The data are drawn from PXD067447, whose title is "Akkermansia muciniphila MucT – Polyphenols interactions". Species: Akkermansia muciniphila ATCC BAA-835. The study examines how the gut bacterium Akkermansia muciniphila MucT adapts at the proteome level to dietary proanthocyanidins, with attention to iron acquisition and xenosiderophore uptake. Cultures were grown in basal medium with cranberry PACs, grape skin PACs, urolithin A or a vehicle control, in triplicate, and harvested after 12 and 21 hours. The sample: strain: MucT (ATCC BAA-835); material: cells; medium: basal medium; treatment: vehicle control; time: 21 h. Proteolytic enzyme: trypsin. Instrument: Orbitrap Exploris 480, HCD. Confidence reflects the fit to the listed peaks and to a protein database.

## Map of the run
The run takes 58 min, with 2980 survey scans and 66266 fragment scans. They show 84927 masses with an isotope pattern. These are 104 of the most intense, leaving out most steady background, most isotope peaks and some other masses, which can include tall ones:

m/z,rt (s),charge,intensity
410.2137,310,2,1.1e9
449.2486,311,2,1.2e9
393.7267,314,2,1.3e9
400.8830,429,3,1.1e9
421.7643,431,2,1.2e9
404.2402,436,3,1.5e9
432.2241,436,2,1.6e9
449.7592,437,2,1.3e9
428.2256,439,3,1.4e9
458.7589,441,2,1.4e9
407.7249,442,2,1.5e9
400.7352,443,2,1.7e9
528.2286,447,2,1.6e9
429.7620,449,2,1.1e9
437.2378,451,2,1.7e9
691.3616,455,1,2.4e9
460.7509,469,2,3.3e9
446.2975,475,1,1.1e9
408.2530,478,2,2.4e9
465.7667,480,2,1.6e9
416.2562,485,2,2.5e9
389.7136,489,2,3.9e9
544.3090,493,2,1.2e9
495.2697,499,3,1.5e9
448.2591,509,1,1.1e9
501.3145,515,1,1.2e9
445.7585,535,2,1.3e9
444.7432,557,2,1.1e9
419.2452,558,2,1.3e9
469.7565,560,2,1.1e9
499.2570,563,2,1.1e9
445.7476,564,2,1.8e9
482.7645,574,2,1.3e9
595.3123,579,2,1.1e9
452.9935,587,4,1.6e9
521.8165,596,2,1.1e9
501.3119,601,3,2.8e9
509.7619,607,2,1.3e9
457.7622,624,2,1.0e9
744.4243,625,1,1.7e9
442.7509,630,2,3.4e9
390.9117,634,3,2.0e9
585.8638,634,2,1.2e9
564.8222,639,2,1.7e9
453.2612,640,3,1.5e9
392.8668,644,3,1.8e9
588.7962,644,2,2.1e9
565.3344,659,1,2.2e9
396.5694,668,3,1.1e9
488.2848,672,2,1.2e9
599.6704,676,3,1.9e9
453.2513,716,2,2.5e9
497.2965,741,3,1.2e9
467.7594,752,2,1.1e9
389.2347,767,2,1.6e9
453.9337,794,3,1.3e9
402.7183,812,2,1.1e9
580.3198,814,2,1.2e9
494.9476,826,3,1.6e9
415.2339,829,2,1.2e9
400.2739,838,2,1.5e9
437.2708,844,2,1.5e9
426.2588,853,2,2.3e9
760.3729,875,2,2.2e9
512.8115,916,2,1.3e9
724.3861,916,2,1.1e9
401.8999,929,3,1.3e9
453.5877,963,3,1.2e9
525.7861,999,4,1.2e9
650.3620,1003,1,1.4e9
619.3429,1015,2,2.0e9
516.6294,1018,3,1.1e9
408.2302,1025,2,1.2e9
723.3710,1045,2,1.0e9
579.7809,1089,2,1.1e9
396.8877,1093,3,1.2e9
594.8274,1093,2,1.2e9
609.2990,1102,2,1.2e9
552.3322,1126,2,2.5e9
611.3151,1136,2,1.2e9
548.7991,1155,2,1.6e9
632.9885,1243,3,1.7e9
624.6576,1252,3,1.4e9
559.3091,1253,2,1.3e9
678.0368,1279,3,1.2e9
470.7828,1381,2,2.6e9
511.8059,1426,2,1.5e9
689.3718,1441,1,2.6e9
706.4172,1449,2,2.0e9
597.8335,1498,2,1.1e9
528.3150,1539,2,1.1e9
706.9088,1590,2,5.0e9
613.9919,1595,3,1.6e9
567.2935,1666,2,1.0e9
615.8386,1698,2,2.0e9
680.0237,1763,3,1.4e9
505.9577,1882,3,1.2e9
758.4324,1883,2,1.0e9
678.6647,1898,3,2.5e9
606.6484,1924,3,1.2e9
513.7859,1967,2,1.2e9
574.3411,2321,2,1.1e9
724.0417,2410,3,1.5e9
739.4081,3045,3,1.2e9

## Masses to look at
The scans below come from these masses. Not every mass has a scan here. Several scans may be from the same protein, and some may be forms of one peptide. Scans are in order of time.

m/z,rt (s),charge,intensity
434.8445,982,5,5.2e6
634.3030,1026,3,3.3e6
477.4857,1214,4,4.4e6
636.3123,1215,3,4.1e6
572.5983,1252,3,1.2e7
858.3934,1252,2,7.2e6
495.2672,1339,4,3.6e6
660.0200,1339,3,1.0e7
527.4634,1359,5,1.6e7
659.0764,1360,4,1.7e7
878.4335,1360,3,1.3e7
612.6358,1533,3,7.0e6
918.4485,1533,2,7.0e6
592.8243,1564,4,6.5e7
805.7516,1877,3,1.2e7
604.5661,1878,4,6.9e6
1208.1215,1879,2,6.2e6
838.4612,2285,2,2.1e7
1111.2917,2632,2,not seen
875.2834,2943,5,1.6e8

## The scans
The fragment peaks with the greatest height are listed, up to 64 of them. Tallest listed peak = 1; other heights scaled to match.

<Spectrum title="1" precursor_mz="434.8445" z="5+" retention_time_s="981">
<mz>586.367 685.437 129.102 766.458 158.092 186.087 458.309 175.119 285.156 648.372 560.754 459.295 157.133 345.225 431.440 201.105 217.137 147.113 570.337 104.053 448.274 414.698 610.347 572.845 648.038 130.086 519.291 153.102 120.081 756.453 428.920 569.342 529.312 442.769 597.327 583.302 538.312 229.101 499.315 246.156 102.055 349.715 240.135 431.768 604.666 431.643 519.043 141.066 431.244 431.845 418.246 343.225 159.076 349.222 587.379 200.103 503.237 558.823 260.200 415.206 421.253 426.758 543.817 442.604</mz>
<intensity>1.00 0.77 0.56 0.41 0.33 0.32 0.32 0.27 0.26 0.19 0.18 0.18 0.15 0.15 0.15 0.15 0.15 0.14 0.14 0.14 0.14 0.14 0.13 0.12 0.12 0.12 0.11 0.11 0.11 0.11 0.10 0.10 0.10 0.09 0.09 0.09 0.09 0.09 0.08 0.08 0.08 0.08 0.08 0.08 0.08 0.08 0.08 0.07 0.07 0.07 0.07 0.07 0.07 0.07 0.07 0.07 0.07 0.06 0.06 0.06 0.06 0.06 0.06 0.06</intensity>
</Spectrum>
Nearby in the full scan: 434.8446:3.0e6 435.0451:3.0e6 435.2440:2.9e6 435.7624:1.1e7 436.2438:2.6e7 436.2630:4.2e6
Best match: no reliable match

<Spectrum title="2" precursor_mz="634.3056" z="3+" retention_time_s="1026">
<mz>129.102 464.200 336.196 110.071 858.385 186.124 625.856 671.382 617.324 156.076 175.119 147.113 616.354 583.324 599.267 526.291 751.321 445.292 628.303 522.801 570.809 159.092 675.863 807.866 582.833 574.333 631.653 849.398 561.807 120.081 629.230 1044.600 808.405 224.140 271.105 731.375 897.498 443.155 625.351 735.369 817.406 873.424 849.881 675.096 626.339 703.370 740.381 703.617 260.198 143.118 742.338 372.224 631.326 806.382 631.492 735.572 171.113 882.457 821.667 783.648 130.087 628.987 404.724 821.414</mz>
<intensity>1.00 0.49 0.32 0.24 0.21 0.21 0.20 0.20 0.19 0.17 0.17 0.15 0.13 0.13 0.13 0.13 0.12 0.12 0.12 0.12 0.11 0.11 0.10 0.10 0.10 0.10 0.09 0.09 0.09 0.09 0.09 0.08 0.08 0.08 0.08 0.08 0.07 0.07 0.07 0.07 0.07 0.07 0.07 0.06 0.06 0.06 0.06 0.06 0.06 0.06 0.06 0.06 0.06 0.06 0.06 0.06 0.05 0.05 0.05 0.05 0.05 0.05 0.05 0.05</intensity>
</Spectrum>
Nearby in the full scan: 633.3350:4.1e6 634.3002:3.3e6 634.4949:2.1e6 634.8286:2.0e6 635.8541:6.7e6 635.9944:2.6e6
Best match: GKTISERHSYLWGDDH (prob. 0.90)
From: Uncharacterized protein (Amuc_0743, B2UQ44)
Interpreted peaks: {"imm(H)": 110.071, "y1": 156.076, "imm(W)": 159.092, "b2": 186.124, "y2": 271.105, "y4": 443.155, "precursor-H2O³⁺": 628.303, "y5": 629.230, "y12²⁺": 751.321, "y13²⁺": 807.866, "y14-H2O²⁺": 849.398, "y14-NH3²⁺": 849.881, "y14²⁺": 858.385, "b15²⁺": 873.424}

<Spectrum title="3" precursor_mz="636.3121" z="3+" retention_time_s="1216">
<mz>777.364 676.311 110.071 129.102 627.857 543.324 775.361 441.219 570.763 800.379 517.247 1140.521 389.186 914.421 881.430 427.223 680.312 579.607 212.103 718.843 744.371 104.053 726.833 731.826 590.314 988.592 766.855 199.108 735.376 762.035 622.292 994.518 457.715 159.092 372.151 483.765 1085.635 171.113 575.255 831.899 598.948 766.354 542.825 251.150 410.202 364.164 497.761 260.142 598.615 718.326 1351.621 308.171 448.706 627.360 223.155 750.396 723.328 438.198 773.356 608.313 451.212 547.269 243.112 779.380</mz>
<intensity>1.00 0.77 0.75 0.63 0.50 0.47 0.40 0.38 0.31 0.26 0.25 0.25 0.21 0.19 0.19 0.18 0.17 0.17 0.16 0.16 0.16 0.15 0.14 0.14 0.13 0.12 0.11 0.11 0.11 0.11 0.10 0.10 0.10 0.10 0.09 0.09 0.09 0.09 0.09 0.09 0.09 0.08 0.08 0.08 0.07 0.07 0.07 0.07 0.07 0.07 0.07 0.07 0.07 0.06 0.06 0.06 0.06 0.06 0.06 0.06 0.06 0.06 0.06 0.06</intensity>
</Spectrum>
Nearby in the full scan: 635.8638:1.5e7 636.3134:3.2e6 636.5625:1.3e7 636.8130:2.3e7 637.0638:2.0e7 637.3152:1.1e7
Best match: LGHYGNRGSLEDYVGNR (prob. 0.90)
From: ROK family protein (Amuc_0097, B2ULP8)
Interpreted peaks: {"imm(H)": 110.071, "b2": 171.113, "b3": 308.171, "y15³⁺": 579.607, "y16³⁺": 598.615, "y16³⁺ isotope": 598.948, "y5": 608.313, "y13²⁺": 718.843, "y6": 723.328, "b13²⁺": 731.826, "y14²⁺": 800.379}
Looks chimeric with: MKNQEIHLPTPNPEHPYGGGNGR [z=4] - b2 260.142, y6 517.247, y7 680.312, b6 744.371, y8 777.364, b7 881.430, y9 914.421, b8 994.518, y11 1140.521

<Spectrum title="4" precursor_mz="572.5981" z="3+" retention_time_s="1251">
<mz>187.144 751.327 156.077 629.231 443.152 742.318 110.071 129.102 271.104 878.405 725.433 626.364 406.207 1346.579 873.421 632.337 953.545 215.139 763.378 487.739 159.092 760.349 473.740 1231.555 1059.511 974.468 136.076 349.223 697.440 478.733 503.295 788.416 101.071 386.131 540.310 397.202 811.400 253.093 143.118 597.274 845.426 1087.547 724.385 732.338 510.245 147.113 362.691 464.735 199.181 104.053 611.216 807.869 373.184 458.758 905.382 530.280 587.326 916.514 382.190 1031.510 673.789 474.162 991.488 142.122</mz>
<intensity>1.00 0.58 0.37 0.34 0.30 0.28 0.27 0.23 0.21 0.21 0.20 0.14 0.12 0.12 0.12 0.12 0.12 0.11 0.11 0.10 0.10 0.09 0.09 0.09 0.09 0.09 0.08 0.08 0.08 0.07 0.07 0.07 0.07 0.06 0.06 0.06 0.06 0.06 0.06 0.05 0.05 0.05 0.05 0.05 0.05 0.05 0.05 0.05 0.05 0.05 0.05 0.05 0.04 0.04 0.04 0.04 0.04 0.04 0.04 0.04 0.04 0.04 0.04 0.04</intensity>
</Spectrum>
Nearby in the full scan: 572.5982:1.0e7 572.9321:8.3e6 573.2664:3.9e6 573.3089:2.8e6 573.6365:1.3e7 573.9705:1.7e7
Relative to scan 2, the neutral mass is about 185.12 Da lighter. Shared peaks include scan 2's y1, y2, y4, y5, y12²⁺ and y13²⁺.
Best match: TISERHSYLWGDDH (prob. 0.99)
From: Uncharacterized protein (Amuc_0743, B2UQ44)
Interpreted peaks: {"imm(H)": 110.071, "imm(Y)": 136.076, "y1": 156.077, "imm(W)": 159.092, "a2": 187.144, "b2": 215.139, "y2-H2O": 253.093, "y2": 271.104, "b6²⁺": 362.691, "internal SER": 373.184, "y3": 386.131, "b7-H2O²⁺": 397.202, "b7²⁺": 406.207, "y4": 443.152, "internal WGDD": 474.162, "b8-H2O²⁺": 478.733, "b8²⁺": 487.739, "internal SERH": 510.245, "y5-H2O": 611.216, "y5": 629.231, "y6": 742.318, "y12²⁺": 751.327, "y13²⁺": 807.869, "b7": 811.400, "y7": 905.382, "b8": 974.468, "b9": 1087.547}

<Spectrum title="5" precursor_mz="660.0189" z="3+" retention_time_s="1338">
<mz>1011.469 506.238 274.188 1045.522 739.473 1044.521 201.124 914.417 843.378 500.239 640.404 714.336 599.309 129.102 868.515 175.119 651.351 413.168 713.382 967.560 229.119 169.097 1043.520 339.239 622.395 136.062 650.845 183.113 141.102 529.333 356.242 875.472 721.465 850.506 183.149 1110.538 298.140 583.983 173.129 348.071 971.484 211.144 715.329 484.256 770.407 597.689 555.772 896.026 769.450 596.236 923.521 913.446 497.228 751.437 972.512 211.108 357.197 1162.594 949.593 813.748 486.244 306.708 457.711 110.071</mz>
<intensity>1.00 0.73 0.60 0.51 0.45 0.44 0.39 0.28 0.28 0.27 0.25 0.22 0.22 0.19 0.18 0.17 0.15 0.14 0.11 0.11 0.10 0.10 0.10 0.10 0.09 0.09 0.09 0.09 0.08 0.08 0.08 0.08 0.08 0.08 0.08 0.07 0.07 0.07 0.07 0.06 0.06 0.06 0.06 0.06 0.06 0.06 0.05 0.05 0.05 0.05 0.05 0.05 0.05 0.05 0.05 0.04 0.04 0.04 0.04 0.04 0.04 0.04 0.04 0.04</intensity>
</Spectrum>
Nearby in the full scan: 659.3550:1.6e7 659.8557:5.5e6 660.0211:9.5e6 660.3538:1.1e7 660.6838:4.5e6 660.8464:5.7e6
Best match: EVPLKTTVVPAEDVGMHR (prob. 0.99)
From: Uncharacterized protein (Amuc_0743, B2UQ44)
Interpreted peaks: {"imm(H)": 110.071, "internal PA-CO": 141.102, "internal PA": 169.097, "y1": 175.119, "internal PL-CO": 183.149, "a2": 201.124, "b2-H2O": 211.108, "internal PL": 211.144, "b2": 229.119, "internal PAE": 298.140, "internal PLK": 339.239, "internal PAED": 413.168, "y8²⁺": 457.711, "y9-H2O²⁺": 497.228, "y4": 500.239, "y9²⁺": 506.238, "y10²⁺": 555.772, "y16³⁺": 583.983, "y5": 599.309, "internal PLKTTV": 640.404, "y6": 714.336, "b7-H2O": 751.437, "b7": 769.450, "y14²⁺": 770.407, "y7": 843.378, "b8-H2O": 850.506, "b8": 868.515, "y16²⁺": 875.472, "y8": 914.417, "y9": 1011.469, "y10": 1110.538}

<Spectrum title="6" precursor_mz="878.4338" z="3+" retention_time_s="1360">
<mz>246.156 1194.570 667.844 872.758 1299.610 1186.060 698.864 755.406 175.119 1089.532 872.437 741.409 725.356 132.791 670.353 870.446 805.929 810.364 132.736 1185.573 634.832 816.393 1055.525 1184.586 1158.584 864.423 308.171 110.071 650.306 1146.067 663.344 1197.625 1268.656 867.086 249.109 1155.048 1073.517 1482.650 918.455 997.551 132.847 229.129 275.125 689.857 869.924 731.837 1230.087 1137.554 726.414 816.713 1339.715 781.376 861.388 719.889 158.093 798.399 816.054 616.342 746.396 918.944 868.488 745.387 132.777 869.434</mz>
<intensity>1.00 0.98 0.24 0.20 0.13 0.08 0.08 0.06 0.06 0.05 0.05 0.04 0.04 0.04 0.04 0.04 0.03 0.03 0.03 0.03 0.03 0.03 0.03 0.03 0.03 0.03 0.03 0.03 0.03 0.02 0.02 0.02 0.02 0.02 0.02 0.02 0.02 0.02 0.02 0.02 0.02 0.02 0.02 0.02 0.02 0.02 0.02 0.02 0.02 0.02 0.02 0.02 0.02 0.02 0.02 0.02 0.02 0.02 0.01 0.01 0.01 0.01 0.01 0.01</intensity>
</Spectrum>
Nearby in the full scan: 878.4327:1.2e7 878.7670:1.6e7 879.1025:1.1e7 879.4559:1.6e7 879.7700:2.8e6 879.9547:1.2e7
Best match: LGHYGNRGSLEDYVGNREIAADAR (prob. 0.90)
From: ROK family protein (Amuc_0097, B2ULP8)
Interpreted peaks: {"imm(H)": 110.071, "y1-NH3": 158.093, "y1": 175.119, "y2-NH3": 229.129, "y2": 246.156, "b3": 308.171, "y6": 616.342, "b12²⁺": 650.306, "y12²⁺": 667.844, "y13²⁺": 725.356, "b13²⁺": 731.837, "y7": 745.387, "b14²⁺": 781.376, "b7": 798.399, "precursor-H2O³⁺": 872.437, "precursor-NH3³⁺": 872.758, "y17²⁺": 918.455, "b10": 1055.525, "y20-NH3²⁺": 1073.517, "y21-NH3²⁺": 1155.048, "b11": 1184.586, "b22-H2O²⁺": 1185.573, "b22-NH3²⁺": 1186.060, "b22²⁺": 1194.570, "b23²⁺": 1230.087, "b12": 1299.610}

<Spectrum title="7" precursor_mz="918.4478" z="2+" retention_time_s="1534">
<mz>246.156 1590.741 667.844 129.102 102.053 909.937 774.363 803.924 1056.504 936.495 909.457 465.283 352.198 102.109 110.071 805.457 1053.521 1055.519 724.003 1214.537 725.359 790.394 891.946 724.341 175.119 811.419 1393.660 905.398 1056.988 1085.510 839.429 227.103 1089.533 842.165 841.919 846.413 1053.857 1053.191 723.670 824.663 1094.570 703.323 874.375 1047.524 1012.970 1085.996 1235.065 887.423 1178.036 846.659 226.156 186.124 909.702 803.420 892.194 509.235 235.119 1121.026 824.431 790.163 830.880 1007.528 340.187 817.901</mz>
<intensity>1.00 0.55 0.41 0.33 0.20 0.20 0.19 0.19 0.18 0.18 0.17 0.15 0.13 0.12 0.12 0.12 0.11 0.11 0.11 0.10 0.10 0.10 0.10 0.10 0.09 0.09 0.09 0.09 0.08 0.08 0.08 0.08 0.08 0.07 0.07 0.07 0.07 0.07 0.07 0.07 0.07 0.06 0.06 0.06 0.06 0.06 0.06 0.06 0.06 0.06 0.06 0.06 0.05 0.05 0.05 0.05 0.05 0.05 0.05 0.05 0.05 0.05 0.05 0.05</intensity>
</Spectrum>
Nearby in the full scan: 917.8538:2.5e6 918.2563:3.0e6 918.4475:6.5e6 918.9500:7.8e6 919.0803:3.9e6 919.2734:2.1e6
Relative to scan 6, the neutral mass is about 797.40 Da lighter. Shared peaks include that scan's y1, y2, y12²⁺ and y13²⁺.
Best match: GSLEDYVGNREIAADAR (prob. 0.90)
From: ROK family protein (Amuc_0097, B2ULP8)
Interpreted peaks: {"y1": 175.119, "y2": 246.156, "y12²⁺": 667.844, "y13²⁺": 725.359, "y15²⁺": 846.413, "precursor-NH3²⁺": 909.937, "y10-NH3": 1055.519, "b15": 1590.741}

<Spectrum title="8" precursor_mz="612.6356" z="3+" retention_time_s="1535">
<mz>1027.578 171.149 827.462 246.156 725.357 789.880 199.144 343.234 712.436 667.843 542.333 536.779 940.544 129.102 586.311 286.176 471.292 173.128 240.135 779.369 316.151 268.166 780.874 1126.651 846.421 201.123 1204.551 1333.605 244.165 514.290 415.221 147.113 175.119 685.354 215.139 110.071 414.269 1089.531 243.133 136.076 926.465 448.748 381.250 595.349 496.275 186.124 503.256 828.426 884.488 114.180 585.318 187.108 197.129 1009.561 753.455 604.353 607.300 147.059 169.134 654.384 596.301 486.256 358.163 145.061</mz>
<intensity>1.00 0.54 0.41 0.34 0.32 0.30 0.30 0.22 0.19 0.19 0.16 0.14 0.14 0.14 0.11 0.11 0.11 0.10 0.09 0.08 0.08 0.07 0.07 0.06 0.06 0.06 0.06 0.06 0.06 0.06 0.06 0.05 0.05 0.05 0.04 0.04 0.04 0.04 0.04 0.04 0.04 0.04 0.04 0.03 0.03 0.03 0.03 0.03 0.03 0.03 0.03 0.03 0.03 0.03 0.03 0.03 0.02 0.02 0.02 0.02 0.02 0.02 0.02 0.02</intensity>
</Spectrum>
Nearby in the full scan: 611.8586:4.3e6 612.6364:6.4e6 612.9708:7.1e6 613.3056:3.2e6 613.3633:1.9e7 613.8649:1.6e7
Same neutral mass as scan 7, in a different charge state and at about the same time. Shared peaks include scan 7's y1, y2, y12²⁺, y13²⁺ and y15²⁺.
Best match: GSLEDYVGNREIAADAR (prob. 0.99)
From: ROK family protein (Amuc_0097, B2ULP8)
Interpreted peaks: {"imm(Y)": 136.076, "b2": 145.061, "y1": 175.119, "b3-H2O": 240.135, "y2": 246.156, "internal LED": 358.163, "y5": 503.256, "y10²⁺": 536.779, "y11²⁺": 586.311, "y12²⁺": 667.843, "y13²⁺": 725.357, "y14-H2O²⁺": 780.874, "y14²⁺": 789.880, "y15²⁺": 846.421}
Looks chimeric with: VVSLDVAAGAPVK [z=2] - y1 147.113, b2 199.144, b3 286.176, y3 343.234, y4 414.269, y5 471.292, b5 514.290, y6 542.333, y8 712.436, y9 827.462, y10 940.544, y11 1027.578, y12 1126.651

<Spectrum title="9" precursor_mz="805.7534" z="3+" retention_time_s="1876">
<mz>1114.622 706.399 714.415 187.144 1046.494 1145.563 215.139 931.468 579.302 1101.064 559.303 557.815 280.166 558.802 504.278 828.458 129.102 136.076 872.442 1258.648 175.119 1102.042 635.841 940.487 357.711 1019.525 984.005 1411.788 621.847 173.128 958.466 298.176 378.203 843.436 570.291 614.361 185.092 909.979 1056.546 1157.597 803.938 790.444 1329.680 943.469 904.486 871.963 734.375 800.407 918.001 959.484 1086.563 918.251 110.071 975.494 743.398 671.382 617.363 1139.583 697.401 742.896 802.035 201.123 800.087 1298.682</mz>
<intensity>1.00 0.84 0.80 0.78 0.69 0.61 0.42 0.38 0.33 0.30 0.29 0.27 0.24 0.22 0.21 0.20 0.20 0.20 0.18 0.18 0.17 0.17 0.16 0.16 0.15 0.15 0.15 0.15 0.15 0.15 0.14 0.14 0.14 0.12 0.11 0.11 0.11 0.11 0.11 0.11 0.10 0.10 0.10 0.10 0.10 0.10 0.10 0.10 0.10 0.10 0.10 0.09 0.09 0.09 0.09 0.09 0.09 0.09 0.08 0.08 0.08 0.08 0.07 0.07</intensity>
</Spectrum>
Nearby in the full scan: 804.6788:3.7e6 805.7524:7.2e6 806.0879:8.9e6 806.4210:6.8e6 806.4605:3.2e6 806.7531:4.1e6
Best match: TLYASHGIDKAIVDCNPISLER (prob. 0.99)
From: ROK family protein (Amuc_0097, B2ULP8)
Interpreted peaks: {"imm(H)": 110.071, "imm(Y)": 136.076, "y1": 175.119, "a2": 187.144, "b2": 215.139, "y6²⁺": 357.711, "b3": 378.203, "y4": 504.278, "b11-H2O²⁺": 570.291, "b11²⁺": 579.302, "y5": 617.363, "b12²⁺": 635.841, "y6": 714.415, "b14-NH3²⁺": 734.375, "b14²⁺": 742.896, "b14²⁺ isotope": 743.398, "y7": 828.458, "b8": 843.436, "y16²⁺": 871.963, "y8": 931.468, "y17²⁺": 940.487, "b9": 958.466, "y18-NH3²⁺": 975.494, "y18²⁺": 984.005, "y19²⁺": 1019.525, "y9": 1046.494, "b20²⁺": 1056.546, "b10": 1086.563, "y20²⁺": 1101.064, "b11-H2O": 1139.583, "y10": 1145.563, "b11": 1157.597, "y11": 1258.648, "y12": 1329.680}
Looks chimeric with: TVPSLPLNGTTVIGSR [z=2] - b2 201.123, b3 298.176, y8 790.444, y9 904.486, y11 1114.622, y14 1411.788

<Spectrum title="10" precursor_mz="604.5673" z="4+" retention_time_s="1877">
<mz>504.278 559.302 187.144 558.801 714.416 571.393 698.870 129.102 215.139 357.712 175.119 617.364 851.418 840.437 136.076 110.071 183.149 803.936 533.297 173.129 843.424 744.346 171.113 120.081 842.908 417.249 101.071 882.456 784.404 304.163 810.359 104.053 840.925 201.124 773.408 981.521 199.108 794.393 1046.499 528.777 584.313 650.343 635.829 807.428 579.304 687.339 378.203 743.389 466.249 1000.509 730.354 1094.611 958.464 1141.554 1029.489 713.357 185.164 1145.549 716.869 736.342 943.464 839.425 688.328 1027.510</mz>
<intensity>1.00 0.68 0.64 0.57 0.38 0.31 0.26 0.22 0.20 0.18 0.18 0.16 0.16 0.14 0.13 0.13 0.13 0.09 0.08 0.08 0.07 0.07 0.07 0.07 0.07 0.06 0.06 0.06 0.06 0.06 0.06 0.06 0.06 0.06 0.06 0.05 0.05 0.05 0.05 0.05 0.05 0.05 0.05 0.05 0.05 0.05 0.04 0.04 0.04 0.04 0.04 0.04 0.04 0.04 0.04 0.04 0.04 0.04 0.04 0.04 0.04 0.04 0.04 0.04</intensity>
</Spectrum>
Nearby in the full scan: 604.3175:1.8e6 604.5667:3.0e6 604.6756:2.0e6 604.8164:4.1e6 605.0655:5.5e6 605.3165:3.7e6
The same neutral mass as scan 9, at another charge and at about the same time. Recurring here: scan 9's b9, b11²⁺, y1, y4, y5, y6, y6²⁺ and y9.
Best match: TLYASHGIDKAIVDCNPISLER (prob. 0.99)
From: ROK family protein (Amuc_0097, B2ULP8)
Interpreted peaks: {"imm(H)": 110.071, "imm(Y)": 136.076, "internal GI": 171.113, "internal IS-CO": 173.129, "y1": 175.119, "a2": 187.144, "internal IS": 201.124, "b2": 215.139, "y2": 304.163, "y6²⁺": 357.712, "b3": 378.203, "y3": 417.249, "y4": 504.278, "b11²⁺": 579.304, "y5": 617.364, "y6": 714.416, "b7": 730.354, "b15²⁺": 794.393, "b16-NH3²⁺": 842.908, "b16²⁺": 851.418, "b9": 958.464, "y9": 1046.499}

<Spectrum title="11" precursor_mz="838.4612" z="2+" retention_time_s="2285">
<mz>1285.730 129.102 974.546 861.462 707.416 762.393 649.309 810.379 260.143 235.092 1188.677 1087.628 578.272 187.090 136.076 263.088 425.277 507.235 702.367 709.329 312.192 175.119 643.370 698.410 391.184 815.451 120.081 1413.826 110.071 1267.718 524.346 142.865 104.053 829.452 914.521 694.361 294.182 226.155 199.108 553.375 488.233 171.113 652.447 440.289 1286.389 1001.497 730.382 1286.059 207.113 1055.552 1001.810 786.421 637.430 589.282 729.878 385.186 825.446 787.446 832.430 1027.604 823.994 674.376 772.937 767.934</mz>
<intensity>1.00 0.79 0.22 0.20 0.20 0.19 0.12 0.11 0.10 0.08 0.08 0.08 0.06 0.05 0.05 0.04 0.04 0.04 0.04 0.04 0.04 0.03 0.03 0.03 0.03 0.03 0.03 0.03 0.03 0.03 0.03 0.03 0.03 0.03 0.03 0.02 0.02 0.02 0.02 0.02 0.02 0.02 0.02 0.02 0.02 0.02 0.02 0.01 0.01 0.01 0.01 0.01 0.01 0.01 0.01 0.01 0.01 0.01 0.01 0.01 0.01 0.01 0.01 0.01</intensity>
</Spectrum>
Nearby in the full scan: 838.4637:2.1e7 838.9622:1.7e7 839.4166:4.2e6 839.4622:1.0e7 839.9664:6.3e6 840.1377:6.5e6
Best match: no confident match

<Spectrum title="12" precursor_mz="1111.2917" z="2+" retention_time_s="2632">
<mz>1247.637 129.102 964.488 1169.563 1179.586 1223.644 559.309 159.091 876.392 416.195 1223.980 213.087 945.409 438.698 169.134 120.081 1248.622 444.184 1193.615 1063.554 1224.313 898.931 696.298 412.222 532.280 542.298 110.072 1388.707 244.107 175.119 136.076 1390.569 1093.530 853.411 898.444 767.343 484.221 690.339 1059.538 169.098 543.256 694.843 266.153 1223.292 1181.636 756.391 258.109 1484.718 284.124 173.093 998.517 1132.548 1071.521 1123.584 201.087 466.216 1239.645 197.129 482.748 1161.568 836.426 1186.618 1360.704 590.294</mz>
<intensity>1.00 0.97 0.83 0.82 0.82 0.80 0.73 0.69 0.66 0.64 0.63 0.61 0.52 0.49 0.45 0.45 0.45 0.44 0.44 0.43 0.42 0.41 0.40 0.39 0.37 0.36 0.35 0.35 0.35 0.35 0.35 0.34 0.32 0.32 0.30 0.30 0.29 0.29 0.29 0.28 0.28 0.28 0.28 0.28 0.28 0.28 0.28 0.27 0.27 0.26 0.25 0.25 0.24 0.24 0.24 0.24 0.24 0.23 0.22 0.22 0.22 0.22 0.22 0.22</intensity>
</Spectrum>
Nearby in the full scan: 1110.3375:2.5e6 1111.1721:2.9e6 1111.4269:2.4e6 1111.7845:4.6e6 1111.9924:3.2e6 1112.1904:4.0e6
Best match: no reliable match

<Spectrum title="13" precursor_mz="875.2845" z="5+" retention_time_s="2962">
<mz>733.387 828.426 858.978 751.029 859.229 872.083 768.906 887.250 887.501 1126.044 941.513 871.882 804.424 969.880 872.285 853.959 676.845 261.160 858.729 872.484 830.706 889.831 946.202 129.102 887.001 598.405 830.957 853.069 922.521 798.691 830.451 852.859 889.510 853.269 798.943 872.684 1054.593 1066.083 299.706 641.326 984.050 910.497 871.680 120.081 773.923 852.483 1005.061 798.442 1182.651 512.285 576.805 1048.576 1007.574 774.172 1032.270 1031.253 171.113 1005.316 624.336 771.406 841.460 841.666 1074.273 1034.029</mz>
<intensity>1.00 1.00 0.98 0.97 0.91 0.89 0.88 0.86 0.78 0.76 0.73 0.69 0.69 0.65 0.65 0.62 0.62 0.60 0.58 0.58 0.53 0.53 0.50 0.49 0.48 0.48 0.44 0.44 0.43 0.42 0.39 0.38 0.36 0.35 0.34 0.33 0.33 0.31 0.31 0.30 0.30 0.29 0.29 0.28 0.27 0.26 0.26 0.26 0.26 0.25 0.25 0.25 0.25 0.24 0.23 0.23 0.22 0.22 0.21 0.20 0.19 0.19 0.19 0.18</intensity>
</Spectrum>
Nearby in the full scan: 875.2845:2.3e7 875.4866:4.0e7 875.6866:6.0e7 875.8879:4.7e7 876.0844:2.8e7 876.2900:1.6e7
Best match: not identified

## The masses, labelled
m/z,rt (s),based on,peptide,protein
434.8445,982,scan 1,unknown,-
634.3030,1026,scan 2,GKTISERHSYLWGDDH,Uncharacterized protein (B2UQ44)
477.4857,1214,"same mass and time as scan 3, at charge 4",LGHYGNRGSLEDYVGNR,ROK family protein (B2ULP8)
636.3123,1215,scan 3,LGHYGNRGSLEDYVGNR,ROK family protein (B2ULP8)
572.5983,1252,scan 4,TISERHSYLWGDDH,Uncharacterized protein (B2UQ44)
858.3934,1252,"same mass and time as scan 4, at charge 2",TISERHSYLWGDDH,Uncharacterized protein (B2UQ44)
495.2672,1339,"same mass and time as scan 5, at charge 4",EVPLKTTVVPAEDVGMHR,Uncharacterized protein (B2UQ44)
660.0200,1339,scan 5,EVPLKTTVVPAEDVGMHR,Uncharacterized protein (B2UQ44)
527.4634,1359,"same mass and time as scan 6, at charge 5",LGHYGNRGSLEDYVGNREIAADAR,ROK family protein (B2ULP8)
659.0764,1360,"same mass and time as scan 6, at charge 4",LGHYGNRGSLEDYVGNREIAADAR,ROK family protein (B2ULP8)
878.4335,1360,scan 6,LGHYGNRGSLEDYVGNREIAADAR,ROK family protein (B2ULP8)
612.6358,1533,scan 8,GSLEDYVGNREIAADAR,ROK family protein (B2ULP8)
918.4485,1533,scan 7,GSLEDYVGNREIAADAR,ROK family protein (B2ULP8)
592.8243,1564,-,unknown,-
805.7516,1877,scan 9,TLYASHGIDKAIVDCNPISLER,ROK family protein (B2ULP8)
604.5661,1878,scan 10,TLYASHGIDKAIVDCNPISLER,ROK family protein (B2ULP8)
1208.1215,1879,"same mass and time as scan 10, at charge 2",TLYASHGIDKAIVDCNPISLER,ROK family protein (B2ULP8)
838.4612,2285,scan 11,unknown,-
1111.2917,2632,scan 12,unknown,-
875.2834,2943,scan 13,unknown,-

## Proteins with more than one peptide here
- Scans 2, 4 and 5: 3 peptides of Uncharacterized protein (Amuc_0743, B2UQ44). These scans cover residues 48-65 and 162-177 of its 177 residues.
- Scans 3, 6, 7, 8, 9 and 10: 4 peptides of ROK family protein (Amuc_0097, B2ULP8). These scans cover residues 174-219 of its 319 residues.